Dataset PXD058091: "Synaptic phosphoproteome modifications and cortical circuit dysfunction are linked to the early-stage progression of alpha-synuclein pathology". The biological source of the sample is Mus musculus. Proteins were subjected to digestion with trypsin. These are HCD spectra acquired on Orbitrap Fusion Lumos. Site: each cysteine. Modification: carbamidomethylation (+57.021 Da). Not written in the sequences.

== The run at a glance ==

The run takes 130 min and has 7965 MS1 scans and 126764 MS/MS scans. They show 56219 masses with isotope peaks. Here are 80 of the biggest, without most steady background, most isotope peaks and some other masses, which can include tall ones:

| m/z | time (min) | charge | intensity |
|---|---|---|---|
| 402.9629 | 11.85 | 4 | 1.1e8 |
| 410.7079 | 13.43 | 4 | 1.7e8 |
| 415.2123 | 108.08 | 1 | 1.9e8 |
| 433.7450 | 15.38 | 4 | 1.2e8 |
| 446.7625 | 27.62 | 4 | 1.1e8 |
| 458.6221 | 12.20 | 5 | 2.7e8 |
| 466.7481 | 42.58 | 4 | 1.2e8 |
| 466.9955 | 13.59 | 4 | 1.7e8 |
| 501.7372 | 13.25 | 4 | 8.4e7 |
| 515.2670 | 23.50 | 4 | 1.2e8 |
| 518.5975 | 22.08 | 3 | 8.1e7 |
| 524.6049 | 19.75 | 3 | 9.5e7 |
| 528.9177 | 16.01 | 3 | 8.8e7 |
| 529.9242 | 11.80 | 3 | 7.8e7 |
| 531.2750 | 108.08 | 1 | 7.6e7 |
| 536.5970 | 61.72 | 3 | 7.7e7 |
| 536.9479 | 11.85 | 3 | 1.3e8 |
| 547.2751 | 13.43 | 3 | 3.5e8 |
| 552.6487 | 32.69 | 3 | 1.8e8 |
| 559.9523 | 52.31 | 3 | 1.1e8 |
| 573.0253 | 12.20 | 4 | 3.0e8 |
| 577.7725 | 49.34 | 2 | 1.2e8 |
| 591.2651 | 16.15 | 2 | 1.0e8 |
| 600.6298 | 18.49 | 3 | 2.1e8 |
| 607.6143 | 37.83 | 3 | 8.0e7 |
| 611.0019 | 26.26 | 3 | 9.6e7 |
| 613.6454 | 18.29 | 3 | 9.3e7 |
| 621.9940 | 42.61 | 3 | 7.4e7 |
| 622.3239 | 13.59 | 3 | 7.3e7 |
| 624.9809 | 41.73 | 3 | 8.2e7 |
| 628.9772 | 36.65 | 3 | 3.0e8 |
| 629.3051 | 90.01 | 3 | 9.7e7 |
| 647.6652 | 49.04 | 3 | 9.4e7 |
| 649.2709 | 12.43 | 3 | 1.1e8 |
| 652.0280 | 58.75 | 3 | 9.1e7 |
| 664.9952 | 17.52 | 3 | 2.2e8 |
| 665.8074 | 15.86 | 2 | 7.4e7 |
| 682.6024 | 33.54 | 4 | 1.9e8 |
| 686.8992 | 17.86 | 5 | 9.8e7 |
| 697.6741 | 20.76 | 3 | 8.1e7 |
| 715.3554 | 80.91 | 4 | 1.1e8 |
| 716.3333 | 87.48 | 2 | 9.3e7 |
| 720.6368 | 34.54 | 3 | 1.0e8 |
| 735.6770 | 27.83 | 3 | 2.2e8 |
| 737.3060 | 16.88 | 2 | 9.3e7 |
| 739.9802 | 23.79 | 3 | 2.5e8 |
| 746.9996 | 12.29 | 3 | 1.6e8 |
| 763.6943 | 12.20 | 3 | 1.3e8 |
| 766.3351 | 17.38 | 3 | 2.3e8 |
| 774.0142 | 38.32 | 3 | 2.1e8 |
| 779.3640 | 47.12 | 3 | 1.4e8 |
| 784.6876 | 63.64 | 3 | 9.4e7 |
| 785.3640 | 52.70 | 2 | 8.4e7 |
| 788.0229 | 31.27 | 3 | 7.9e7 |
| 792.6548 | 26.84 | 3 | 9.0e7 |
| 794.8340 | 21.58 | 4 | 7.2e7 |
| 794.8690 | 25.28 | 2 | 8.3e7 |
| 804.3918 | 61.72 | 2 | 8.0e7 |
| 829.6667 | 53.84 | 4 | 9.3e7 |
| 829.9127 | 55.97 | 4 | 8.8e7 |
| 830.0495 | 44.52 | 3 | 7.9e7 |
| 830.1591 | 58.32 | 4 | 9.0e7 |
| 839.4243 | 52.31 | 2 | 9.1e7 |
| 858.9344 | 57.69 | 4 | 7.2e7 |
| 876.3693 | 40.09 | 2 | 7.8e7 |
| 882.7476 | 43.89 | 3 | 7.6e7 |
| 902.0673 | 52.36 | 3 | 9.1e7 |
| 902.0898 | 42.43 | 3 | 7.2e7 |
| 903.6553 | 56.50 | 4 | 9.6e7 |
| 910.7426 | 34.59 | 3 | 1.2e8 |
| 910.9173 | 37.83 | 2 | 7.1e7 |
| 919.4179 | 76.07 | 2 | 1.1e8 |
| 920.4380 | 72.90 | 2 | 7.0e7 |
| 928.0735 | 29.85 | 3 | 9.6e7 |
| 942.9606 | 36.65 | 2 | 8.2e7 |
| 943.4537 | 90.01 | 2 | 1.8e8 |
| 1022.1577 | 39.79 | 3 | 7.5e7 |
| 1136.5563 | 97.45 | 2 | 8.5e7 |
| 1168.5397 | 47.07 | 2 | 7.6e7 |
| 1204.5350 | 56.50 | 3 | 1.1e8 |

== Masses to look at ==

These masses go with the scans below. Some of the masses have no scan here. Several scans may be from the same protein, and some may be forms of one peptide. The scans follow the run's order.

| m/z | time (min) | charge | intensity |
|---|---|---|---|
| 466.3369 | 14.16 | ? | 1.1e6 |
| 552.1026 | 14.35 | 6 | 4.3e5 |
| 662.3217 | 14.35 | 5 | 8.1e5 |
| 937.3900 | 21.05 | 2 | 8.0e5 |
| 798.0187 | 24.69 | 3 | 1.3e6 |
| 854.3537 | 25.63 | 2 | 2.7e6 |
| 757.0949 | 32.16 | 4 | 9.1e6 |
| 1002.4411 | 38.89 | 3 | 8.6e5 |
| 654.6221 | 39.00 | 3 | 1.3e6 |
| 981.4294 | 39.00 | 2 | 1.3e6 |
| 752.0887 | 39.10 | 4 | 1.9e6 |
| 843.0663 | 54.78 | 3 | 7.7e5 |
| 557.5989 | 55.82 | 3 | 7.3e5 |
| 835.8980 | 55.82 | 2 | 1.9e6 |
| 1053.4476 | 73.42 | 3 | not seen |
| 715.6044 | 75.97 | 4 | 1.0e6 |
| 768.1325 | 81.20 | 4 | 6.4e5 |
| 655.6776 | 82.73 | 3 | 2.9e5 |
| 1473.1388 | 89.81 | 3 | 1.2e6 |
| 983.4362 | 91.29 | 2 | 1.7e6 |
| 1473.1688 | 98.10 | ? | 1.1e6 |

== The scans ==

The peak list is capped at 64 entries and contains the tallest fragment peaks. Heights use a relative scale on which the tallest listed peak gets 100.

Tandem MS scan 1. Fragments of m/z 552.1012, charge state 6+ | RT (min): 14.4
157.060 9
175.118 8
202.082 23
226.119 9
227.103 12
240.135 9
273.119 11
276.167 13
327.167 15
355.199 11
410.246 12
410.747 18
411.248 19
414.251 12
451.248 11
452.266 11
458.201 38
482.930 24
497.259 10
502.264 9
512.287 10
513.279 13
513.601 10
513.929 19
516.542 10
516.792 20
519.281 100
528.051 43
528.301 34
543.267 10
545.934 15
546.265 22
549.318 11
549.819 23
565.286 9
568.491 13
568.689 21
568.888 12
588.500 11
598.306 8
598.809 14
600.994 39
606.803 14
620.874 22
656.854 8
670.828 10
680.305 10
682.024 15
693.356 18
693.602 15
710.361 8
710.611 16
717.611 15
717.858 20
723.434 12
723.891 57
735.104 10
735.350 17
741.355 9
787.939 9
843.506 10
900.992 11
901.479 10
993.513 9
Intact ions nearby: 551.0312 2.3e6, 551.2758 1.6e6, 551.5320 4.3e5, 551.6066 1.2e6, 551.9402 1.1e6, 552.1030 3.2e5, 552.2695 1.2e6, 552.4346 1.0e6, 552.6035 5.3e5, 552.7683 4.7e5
Peak annotations:
ion	m/z
y1 +R	175.12
y2 +T	276.17
y4 +PE	502.26
y8	993.51
y8(2+)	497.26
y12(2+)	723.89
y12(3+)	482.93
y13(2+) +K	787.94
y15(2+) +PE	900.99
y15(3+)	600.99
b2 +SN	202.08
b3 +A	273.12
int GAP	226.12
int PEK	355.20
Matches:
- SNAVS(ph)PTRNEENGAPEKPVEKPHEKPETR (0.85)
- SNAVSPT(ph)RNEENGAPEKPVEKPHEKPETR (0.05)
The doubt is over which residue is modified.

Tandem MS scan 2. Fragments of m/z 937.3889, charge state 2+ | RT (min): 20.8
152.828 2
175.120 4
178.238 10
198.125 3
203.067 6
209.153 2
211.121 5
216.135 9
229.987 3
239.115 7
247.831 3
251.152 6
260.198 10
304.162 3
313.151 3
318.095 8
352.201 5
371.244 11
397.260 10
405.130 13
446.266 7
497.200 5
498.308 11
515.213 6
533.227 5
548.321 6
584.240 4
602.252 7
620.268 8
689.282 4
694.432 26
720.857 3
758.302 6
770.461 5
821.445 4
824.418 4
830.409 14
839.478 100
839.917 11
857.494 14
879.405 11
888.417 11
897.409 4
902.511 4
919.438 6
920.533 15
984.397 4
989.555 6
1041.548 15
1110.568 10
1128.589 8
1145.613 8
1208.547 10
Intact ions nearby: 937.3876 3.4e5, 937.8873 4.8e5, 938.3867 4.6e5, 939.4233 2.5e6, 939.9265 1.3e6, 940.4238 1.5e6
Peak annotations:
ion	m/z
y2 +LK	260.20
y3 +H	397.26
y4 +T	498.31
y6 +PV	694.43
y8 +PE	920.53
b2 +SD	203.07
b3 +D	318.10
b4 +S	405.13
b5 +K	533.23
y8-18	902.51
y9-98	989.56
b5-18	515.21
b6-18	602.25
b7-98	689.28
int THL	352.20
Matches:
- SDDSKSS(ph)S(ph)PEPVTHLK (0.50)
- SDDSKS(ph)SS(ph)PEPVTHLK (0.40)
The doubt is over which residue is modified.

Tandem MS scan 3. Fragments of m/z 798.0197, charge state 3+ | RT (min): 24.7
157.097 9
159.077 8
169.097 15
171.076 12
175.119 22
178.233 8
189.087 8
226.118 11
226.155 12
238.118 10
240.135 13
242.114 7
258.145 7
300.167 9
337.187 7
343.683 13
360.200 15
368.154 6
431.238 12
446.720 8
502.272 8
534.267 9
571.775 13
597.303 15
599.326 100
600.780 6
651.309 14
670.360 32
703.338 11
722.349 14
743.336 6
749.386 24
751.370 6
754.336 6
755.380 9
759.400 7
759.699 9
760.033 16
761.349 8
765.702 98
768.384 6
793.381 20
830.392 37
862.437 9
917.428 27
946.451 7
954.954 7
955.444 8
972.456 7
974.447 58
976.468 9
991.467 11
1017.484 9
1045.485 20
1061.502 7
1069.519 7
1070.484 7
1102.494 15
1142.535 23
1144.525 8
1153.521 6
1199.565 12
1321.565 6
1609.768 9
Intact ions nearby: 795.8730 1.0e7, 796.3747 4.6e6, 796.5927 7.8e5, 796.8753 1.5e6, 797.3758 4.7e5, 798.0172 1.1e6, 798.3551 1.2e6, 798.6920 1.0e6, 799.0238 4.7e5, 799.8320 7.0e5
Peak annotations:
ion	m/z
y1 +R	175.12
y4 +GAG	360.20
y5 +A	431.24
y6 +A	502.27
y7 +P	599.33
y7(2+)	300.17
y8 +A	670.36
y9 +C	830.39
y10 +S	917.43
y11 +G	974.45
y12 +A	1045.49
y13 +P	1142.54
y13(2+)	571.78
y14 +G	1199.57
y23(2+)	954.95
y26(2+) +AGS(ph)	1102.49
b2 +ST	189.09
y23-17(2+)	946.45
b2-18	171.08
b3-18	242.11
b8-98	651.31
b9-98	722.35
b10-98	793.38
int GT	159.08
int PA	169.10
int GPA	226.12
int PAA	240.14
int PPAA	337.19
Matches:
- STAGS(ph)PPAAAGSGTGPAGSCAPAAGAGR (0.80)
- S(ph)TAGSPPAAAGSGTGPAGSCAPAAGAGR (0.10)
- ST(ph)AGSPPAAAGSGTGPAGSCAPAAGAGR (0.05)
The doubt is over which residue is modified.

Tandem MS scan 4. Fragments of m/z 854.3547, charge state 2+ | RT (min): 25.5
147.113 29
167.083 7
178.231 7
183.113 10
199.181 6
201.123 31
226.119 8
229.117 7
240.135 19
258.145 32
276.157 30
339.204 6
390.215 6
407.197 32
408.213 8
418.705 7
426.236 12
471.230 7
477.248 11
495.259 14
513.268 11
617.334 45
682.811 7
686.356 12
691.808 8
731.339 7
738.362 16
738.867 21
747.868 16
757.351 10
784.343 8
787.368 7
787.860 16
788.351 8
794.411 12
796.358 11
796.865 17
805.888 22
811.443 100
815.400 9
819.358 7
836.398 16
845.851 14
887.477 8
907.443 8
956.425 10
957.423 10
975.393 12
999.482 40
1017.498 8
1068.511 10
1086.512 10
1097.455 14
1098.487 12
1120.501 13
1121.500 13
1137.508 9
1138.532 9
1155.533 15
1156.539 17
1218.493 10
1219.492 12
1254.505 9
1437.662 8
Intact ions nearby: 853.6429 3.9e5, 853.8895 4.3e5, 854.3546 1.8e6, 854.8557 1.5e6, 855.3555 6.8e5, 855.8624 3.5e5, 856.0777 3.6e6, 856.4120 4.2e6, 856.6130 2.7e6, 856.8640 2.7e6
Peak annotations:
ion	m/z
y1 +K	147.11
y2 +E	276.16
y3 +M	407.20
y5 +PL	617.33
y6 +S(ph)	784.34
y9 +PSE	1097.46
b2 +EV	229.12
y2-18	258.15
y6-98	686.36
y7-98	815.40
y9-98	999.48
y10-98	1086.51
b3-18	339.20
b4-98	426.24
b5-98	513.27
a2	201.12
precursor-17(2+)	845.85
int PLME	471.23
Matches:
- EVKS(ph)SPSES(ph)PLMEK (0.75)
- EVKSS(ph)PSES(ph)PLMEK (0.20)
The doubt is over which residue is modified.

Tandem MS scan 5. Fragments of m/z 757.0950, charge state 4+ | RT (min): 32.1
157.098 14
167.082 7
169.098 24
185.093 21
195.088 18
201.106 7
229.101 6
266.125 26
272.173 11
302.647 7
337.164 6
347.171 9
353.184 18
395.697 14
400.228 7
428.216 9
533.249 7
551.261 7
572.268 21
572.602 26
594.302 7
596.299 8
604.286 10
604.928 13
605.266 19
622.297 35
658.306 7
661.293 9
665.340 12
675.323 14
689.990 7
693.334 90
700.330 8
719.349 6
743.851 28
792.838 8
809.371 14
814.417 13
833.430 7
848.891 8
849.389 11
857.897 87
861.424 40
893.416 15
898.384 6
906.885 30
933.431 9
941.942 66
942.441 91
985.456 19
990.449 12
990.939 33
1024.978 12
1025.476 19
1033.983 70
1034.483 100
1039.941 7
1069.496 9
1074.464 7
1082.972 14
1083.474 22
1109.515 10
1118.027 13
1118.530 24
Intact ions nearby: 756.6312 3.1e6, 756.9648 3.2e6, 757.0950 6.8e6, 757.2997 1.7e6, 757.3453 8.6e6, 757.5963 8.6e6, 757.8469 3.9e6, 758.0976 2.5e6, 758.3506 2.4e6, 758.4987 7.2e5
Peak annotations:
ion	m/z
y2 +PR	272.17
y3 +Q	400.23
y6 +EER	814.42
y13(2+)	792.84
y15(2+) +PM	906.89
y15(3+)	604.93
y17(2+) +PA	990.94
y19(2+) +PS	1082.97
b2 +GH	195.09
b3 +A	266.13
b6 +PST	551.26
b7 +A	622.30
b8 +A	693.33
b8(2+)	347.17
b9(2+) +P	395.70
b10 +A	861.42
y12-98(2+)	700.33
y13-98(2+)	743.85
y14-98(2+)	809.37
y15-98(2+)	857.90
y16-98(2+)	893.42
y17-98(2+)	941.94
y18-98(2+)	985.46
y19-98(2+)	1033.98
y19-17(2+)	1074.46
y20-98(2+)	1069.50
y21-98(2+)	1118.03
b6-18	533.25
b7-18	604.29
b7-18(2+)	302.65
b8-18	675.32
a7	594.30
a8	665.34
a10	833.43
int PS-28	157.10
int PS-18	167.08
int AP	169.10
int PS	185.09
int PM-28	201.11
int PM	229.10
int PAPS	353.18
int PSTAA	428.22
y15(3+) isotope	605.27
y17-98(2+) isotope	942.44
y19-98(2+) isotope	1034.48
y19(2+) isotope	1083.47
y21-98(2+) isotope	1118.53
Matches:
- GHAPSTAAPAPSPAPMSSS(ph)VQSDEERQPR (0.35)
- GHAPSTAAPAPSPAPMSS(ph)SVQSDEERQPR (0.35)
- GHAPSTAAPAPSPAPMSSSVQS(ph)DEERQPR (0.20)
- GHAPSTAAPAPSPAPMS(ph)SSVQSDEERQPR (0.05)
The doubt is over which residue is modified.

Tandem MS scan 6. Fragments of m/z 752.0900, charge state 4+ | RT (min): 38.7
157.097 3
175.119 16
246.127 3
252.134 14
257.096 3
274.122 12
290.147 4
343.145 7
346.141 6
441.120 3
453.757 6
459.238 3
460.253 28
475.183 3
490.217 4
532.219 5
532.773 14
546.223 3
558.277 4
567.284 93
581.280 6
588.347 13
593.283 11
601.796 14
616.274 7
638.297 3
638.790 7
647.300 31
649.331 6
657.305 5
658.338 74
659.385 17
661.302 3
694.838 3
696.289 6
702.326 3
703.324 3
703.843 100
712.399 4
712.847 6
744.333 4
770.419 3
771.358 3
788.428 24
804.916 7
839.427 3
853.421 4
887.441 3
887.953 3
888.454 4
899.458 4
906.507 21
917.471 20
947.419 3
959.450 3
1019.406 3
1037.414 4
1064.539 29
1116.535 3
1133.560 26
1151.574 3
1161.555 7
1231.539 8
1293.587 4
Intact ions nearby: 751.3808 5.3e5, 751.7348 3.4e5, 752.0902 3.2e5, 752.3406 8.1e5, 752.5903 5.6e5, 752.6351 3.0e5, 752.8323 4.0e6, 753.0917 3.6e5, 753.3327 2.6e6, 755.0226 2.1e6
Peak annotations:
ion	m/z
y1 +R	175.12
y6	712.40
y8 +PP	906.51
y8(2+)	453.76
b11	1037.41
b8-18	657.31
b11-18	1019.41
a2	157.10
Matches:
- SPPGHGAADSCPPS(ph)PPSAHPDPPPPTELR (0.35)
- SPPGHGAADSCPPSPPS(ph)AHPDPPPPTELR (0.15)
- S(ph)PPGHGAADSCPPSPPSAHPDPPPPTELR (0.10)
The doubt is over which residue is modified.

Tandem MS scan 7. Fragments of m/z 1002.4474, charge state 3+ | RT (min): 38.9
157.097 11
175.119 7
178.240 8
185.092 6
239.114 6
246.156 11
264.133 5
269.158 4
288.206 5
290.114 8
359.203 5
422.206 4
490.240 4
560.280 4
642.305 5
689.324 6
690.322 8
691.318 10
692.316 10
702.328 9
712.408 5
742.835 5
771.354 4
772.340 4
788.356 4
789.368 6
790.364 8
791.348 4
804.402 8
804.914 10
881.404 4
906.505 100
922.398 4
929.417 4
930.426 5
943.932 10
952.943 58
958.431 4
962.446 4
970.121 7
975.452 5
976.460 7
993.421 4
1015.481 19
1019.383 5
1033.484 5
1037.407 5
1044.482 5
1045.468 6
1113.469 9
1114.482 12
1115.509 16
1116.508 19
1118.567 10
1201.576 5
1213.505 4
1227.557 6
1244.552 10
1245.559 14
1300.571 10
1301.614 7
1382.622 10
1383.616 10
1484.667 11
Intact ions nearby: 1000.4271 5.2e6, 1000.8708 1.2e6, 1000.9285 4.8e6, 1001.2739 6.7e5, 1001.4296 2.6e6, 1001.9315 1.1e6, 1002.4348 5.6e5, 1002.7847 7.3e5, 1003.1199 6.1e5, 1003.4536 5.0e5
Peak annotations:
ion	m/z
y1 +R	175.12
y2 +L	288.21
y6	712.41
y8 +PP	906.51
y10 +PD	1118.57
y15(2+)	804.40
b2 +SP	185.09
b9	790.36
b11 +SC	1037.41
y18-17(2+)	976.46
b3-18	264.13
b9-18	772.34
b11-18	1019.38
b13-18	1213.51
b17-98(2+)	791.35
b20-98(2+)	943.93
a2	157.10
int PPSAH	490.24
Matches:
- SPPGHGAADSCPPS(ph)PPSAHPDPPPPTELR (0.55)
- S(ph)PPGHGAADSCPPSPPSAHPDPPPPTELR (0.20)
- SPPGHGAADSCPPSPPS(ph)AHPDPPPPTELR (0.10)
The doubt is over which residue is modified.

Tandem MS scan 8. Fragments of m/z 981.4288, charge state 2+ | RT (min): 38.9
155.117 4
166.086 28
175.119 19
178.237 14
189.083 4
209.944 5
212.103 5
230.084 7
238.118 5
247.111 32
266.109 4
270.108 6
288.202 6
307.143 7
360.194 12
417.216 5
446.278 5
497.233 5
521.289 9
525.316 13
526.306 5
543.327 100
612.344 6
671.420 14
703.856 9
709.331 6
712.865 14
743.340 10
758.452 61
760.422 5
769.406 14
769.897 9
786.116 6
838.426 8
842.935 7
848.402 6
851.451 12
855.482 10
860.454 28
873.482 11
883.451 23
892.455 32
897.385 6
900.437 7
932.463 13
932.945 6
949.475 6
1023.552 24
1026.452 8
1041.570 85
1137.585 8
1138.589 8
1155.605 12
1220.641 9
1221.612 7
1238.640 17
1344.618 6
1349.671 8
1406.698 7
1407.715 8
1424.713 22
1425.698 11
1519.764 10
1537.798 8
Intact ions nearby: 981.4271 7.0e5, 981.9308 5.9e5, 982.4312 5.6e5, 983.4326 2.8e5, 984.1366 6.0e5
Peak annotations:
ion	m/z
y1 +R	175.12
y2 +I	288.20
y4 +GT	446.28
y5 +P	543.33
y6 +K	671.42
y7 +S(ph)	838.43
b2 +VM(ox)	247.11
b3 +L	360.19
b4 +G	417.22
y5-18	525.32
y5-17	526.31
y8-98	855.48
y10-98	1023.55
y11-98	1137.59
b7-98	743.34
b10-98	1026.45
y11-98 isotope	1138.59
Matches:
- VM(ox)LGET(ph)NPADS(ph)KPGTIR (0.99)

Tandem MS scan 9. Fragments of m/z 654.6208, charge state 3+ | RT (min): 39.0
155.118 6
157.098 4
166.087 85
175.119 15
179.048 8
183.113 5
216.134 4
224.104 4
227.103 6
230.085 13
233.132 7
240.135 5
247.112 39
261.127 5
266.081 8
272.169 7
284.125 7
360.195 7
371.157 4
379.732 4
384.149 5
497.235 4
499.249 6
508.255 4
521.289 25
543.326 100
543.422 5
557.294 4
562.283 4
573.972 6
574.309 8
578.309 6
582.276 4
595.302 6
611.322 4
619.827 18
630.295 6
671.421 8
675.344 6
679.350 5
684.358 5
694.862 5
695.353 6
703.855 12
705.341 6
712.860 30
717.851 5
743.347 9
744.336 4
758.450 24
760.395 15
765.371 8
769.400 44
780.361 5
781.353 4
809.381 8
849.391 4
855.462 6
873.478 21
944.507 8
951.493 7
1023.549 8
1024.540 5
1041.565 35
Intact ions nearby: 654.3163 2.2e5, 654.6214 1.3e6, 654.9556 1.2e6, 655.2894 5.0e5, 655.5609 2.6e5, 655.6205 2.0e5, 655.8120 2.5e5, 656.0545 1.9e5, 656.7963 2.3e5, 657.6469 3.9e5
Same neutral mass as scan 8, at another charge and at about the same time. The peaks in common include that scan's b2, b3, y1, y5 and y6.
Peak annotations:
ion	m/z
y1 +R	175.12
y5	543.33
y5(2+)	272.17
y6 +K	671.42
b2 +VM(ox)	247.11
b3 +L	360.20
y8-98	855.46
y15-98(2+)	809.38
b2-64	183.11
b7-98	743.35
int PAD	284.13
Matches:
- VM(ox)LGET(ph)NPADS(ph)KPGTIR (0.90)

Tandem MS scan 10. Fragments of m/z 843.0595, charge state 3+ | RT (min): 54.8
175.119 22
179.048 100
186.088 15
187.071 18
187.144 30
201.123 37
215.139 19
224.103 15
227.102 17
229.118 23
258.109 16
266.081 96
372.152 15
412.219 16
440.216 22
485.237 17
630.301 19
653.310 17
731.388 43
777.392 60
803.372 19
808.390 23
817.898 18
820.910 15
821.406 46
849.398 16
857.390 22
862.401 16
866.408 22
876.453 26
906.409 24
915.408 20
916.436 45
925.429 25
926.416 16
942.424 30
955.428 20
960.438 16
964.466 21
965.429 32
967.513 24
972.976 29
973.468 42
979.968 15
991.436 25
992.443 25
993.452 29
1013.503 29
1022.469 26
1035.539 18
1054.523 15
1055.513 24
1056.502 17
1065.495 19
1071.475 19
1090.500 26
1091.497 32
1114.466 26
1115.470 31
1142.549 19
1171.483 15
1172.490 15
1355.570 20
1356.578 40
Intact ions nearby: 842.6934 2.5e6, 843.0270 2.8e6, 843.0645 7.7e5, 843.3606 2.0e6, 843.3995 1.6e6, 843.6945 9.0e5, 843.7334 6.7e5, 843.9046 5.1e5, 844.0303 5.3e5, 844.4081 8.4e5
Peak annotations:
ion	m/z
y1 +R	175.12
y6	731.39
y15(2+)	857.39
y17(2+) +TD	965.43
b2 +AD	187.07
b3 +A	258.11
b4 +N	372.15
b5 +L	485.24
y15-98(2+)	808.39
y17-98(2+)	916.44
y18-98(2+)	972.98
b10-17	955.43
b11-18	1055.51
Matches:
- ADANLLTDTGTESSPRS(ph)PVCSLR (0.55)
- ADANLLTDTGTESS(ph)PRSPVCSLR (0.20)
- ADANLLTDTGTES(ph)SPRSPVCSLR (0.10)
The doubt is over which residue is modified.

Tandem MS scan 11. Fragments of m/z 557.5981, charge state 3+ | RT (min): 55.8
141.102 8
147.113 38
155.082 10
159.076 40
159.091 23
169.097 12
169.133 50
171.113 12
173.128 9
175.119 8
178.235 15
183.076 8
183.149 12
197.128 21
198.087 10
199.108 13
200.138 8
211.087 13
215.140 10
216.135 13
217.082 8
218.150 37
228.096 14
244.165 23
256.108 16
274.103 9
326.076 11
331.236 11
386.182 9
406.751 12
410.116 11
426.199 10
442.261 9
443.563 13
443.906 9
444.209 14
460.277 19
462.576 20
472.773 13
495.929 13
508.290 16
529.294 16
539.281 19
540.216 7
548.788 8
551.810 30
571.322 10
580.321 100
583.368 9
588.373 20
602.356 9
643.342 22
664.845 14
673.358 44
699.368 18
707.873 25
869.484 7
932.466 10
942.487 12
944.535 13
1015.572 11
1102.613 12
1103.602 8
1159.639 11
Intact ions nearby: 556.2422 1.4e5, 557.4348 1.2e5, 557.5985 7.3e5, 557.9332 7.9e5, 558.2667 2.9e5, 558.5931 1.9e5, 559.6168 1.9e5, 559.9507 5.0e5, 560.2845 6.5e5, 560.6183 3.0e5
Peak annotations:
ion	m/z
y1 +K	147.11
y2 +A	218.15
y3 +I	331.24
y4 +E	460.28
y5 +K	588.37
y8 +DQL	944.54
y8(2+)	472.77
y9 +A	1015.57
y9(2+)	508.29
y10 +S	1102.61
y10(2+)	551.81
y11 +G	1159.64
y11(2+)	580.32
y12(2+) +W	673.36
b2 +SA	159.08
b3 +S(ph)	326.08
y2-18	200.14
y4-18	442.26
y7-17(2+)	406.75
y11-18(2+)	571.32
y12-17(2+)	664.85
y13-98(2+)	707.87
b3-98	228.10
int SAD	274.10
immonium W	159.09
Matches:
- SAS(ph)WGSADQLKEIAK (0.90)
- S(ph)ASWGSADQLKEIAK (0.05)
The doubt is over which residue is modified.

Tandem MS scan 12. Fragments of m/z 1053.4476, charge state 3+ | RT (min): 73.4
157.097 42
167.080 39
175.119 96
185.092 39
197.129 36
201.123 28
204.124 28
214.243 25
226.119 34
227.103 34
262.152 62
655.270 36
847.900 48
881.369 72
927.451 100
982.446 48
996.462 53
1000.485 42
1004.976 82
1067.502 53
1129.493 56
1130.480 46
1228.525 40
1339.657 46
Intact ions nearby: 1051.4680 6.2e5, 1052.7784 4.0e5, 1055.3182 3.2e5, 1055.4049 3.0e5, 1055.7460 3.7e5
Peak annotations:
ion	m/z
y1 +R	175.12
y2 +S	262.15
y5 +YDD	655.27
y7 +PE	881.37
y9 +FT	1129.49
b2 +SP	185.09
b2-18	167.08
a2	157.10
int PV	197.13
int SL	201.12
int PE	227.10
Matches:
- SPVSFS(ph)PTDHSLSTSSGSSVFTPEYDDSR with an M+2 precursor (0.40)
- SPVS(ph)FSPTDHSLSTSSGSSVFTPEYDDSR with an M+2 precursor (0.15)
- S(ph)PVSFSPTDHSLSTSSGSSVFTPEYDDSR with an M+2 precursor (0.05)
- SPVSFSPTDHS(ph)LSTSSGSSVFTPEYDDSR with an M+2 precursor (0.05)
The doubt is over which residue is modified.

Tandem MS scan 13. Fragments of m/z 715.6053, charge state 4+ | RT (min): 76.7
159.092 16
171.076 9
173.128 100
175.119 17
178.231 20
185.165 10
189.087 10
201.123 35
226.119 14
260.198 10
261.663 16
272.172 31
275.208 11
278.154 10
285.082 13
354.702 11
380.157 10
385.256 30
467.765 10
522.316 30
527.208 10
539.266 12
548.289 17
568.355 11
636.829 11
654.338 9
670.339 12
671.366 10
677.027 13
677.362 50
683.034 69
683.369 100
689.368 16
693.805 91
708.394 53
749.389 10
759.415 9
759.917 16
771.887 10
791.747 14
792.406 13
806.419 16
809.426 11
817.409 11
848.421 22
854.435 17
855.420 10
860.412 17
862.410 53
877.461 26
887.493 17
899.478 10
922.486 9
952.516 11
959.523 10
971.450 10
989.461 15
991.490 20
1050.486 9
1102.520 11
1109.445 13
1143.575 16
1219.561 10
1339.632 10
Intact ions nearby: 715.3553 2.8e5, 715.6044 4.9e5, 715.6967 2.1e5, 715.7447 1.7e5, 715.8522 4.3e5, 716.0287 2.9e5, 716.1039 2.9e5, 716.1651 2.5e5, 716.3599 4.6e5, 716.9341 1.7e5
Peak annotations:
ion	m/z
y2 +KK	275.21
y7	806.42
y8 +A	877.46
y9 +N	991.49
y14(2+)	759.42
b2 +SL	201.12
b9	862.41
a2	173.13
y14(2+) isotope	759.92
Matches:
- SLSTSGESLY(ph)HVLGLDKNATSDDIKK with an M+1 precursor (0.30)
- SLSTS(ph)GESLYHVLGLDKNATSDDIKK with an M+1 precursor (0.15)
- SLS(ph)TSGESLYHVLGLDKNATSDDIKK with an M+1 precursor (0.15)
- SLST(ph)SGESLYHVLGLDKNATSDDIKK with an M+1 precursor (0.15)
The doubt is over which residue is modified.

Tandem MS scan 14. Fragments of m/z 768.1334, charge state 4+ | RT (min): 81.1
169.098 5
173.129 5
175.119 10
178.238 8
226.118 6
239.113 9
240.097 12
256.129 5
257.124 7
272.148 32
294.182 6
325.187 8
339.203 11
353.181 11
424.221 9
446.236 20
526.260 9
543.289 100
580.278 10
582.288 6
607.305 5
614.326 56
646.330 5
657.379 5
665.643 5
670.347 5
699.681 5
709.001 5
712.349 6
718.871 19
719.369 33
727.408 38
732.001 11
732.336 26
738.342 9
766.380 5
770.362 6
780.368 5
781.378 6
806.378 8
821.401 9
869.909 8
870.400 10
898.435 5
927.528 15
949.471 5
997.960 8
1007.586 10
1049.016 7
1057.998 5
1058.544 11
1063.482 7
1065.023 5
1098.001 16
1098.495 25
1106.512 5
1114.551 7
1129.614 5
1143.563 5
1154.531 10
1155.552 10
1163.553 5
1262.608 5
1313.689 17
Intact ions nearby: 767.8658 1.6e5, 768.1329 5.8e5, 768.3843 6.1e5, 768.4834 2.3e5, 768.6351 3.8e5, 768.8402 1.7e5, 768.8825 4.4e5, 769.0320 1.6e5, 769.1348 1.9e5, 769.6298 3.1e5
Peak annotations:
ion	m/z
y1 +R	175.12
y4 +PSS	446.24
y5 +P	543.29
y5(2+)	272.15
y6 +A	614.33
y7 +L	727.41
y9 +SL	927.53
y11 +AM	1129.61
y13 +PS	1313.69
b2 +QQ	257.12
y5-17	526.26
b2-18	239.11
b2-17	240.10
b3-17	353.18
b4-17	424.22
b7-18	712.35
b14-17(2+)	806.38
b15-18(2+)	869.91
b15-17(2+)	870.40
b18-17(2+)	997.96
b19-17(2+)	1063.48
b20-18(2+)	1106.51
int AP	169.10
int QP	226.12
int PSA	256.13
Matches:
- QQIAMSAIVRS(ph)PEHQPSAMSLLAPPSSR (0.50)
- QQIAMS(ph)AIVRSPEHQPSAMSLLAPPSSR (0.40)
The doubt is over which residue is modified.

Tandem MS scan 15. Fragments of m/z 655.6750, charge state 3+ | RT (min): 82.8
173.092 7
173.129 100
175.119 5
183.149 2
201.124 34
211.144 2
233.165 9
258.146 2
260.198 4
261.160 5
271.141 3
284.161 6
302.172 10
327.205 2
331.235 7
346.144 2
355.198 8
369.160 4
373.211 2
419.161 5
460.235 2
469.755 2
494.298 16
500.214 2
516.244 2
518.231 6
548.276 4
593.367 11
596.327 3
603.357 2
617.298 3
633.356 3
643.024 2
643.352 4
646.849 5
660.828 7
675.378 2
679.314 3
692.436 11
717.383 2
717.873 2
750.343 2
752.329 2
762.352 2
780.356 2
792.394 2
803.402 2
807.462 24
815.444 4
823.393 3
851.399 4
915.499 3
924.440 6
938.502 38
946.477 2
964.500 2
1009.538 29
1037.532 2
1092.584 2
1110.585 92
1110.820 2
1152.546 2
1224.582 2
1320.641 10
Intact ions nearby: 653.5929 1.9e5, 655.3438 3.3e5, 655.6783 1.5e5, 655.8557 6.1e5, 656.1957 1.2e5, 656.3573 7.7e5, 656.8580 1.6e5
Peak annotations: none made
Matches: not identified
Some peaks fit a peptide that may have been co-isolated: TVTAMDVVYALK [z=2] - b2 201.12, y2 260.20, b3 302.17, y3 331.24, b4 373.21, y4 494.30, y5 593.37, y6 692.44, y7 807.46, y8 938.50, y9 1009.54, y10 1110.59

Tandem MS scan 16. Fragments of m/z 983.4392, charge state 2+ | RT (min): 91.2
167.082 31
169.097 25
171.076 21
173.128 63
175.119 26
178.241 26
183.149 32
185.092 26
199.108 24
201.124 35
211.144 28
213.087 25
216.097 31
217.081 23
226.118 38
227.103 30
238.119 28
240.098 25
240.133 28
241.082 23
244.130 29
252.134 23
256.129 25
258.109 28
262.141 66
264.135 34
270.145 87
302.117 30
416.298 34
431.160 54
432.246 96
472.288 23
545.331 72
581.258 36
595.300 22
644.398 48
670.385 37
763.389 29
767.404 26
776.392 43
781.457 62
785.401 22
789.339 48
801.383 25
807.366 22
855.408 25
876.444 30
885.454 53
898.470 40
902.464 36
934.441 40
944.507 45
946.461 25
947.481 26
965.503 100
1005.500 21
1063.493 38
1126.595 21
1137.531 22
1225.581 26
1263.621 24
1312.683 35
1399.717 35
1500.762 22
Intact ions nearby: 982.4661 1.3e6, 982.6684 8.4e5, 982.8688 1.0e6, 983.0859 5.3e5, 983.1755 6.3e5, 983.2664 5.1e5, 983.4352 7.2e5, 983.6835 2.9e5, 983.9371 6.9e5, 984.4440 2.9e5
Peak annotations:
ion	m/z
y2 +DK	262.14
y4 +GL	432.25
y5 +L	545.33
y6 +V	644.40
y7 +H	781.46
b2 +SL	201.12
y2-18	244.13
y12-98	1312.68
y13-98	1399.72
y14-98	1500.76
b3-98	270.15
a2	173.13
precursor-98(2+)	934.44
Matches:
- SLS(ph)TSGES(ph)LYHVLGLDK (0.75)
- SLSTS(ph)GES(ph)LYHVLGLDK (0.05)
- SLS(ph)TS(ph)GESLYHVLGLDK (0.05)
The doubt is over which residue is modified.

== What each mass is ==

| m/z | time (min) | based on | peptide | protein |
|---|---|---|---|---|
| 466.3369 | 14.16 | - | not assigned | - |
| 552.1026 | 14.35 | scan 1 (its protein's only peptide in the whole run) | SNAVS(ph)PTRNEENGAPEKPVEKPHEKPETR (site uncertain) | Larp4 (rests on one peptide) |
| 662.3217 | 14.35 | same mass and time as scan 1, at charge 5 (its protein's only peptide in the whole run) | SNAVS(ph)PTRNEENGAPEKPVEKPHEKPETR (site uncertain) | Larp4 (rests on one peptide) |
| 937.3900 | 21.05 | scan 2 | SDDSKSS(ph)S(ph)PEPVTHLK (site uncertain) | Arhgap1 |
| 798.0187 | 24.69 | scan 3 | STAGS(ph)PPAAAGSGTGPAGSCAPAAGAGR (site uncertain) | Glcci1 |
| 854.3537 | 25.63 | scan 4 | EVKS(ph)SPSES(ph)PLMEK (site uncertain) | Slc20a1 |
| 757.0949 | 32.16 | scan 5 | GHAPSTAAPAPSPAPMSSS(ph)VQSDEERQPR (site uncertain) | Tmem163 |
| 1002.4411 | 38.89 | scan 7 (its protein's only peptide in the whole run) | SPPGHGAADSCPPS(ph)PPSAHPDPPPPTELR (site uncertain) | Epb41l3 (rests on one peptide) |
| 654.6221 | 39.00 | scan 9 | VM(ox)LGET(ph)NPADS(ph)KPGTIR | Nme1 (or a close relative) |
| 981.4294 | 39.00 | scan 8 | VM(ox)LGET(ph)NPADS(ph)KPGTIR | Nme1 (or a close relative) |
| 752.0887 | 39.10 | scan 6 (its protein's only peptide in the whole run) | SPPGHGAADSCPPS(ph)PPSAHPDPPPPTELR (only a guess) | Epb41l3, if the peptide is right (rests on one peptide) |
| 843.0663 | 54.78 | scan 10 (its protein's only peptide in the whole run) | ADANLLTDTGTESSPRS(ph)PVCSLR (site uncertain) | Exosc5 (rests on one peptide) |
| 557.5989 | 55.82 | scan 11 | SAS(ph)WGSADQLKEIAK (site uncertain) | Glcci1 |
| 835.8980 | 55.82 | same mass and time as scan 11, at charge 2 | SAS(ph)WGSADQLKEIAK (site uncertain) | Glcci1 |
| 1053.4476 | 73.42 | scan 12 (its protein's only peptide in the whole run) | SPVSFS(ph)PTDHSLSTSSGSSVFTPEYDDSR with an M+2 precursor (only a guess) | Map3k2, if the peptide is right (rests on one peptide) |
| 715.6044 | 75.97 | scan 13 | SLSTSGESLY(ph)HVLGLDKNATSDDIKK with an M+1 precursor (only a guess) | Dnajc5, if the peptide is right |
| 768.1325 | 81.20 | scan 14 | QQIAMSAIVRS(ph)PEHQPSAMSLLAPPSSR (site uncertain) | Cit |
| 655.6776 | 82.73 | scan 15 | not assigned | - |
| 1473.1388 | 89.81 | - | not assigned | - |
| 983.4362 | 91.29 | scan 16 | SLS(ph)TSGES(ph)LYHVLGLDK (site uncertain) | Dnajc5 |
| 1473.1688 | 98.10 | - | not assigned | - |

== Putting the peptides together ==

- Scans 3 and 11: 2 peptides of Glucocorticoid-induced transcript 1 protein (Glcci1, Q8K3I9). These scans cover residues 22-49 and 212-226 of its 537 residues.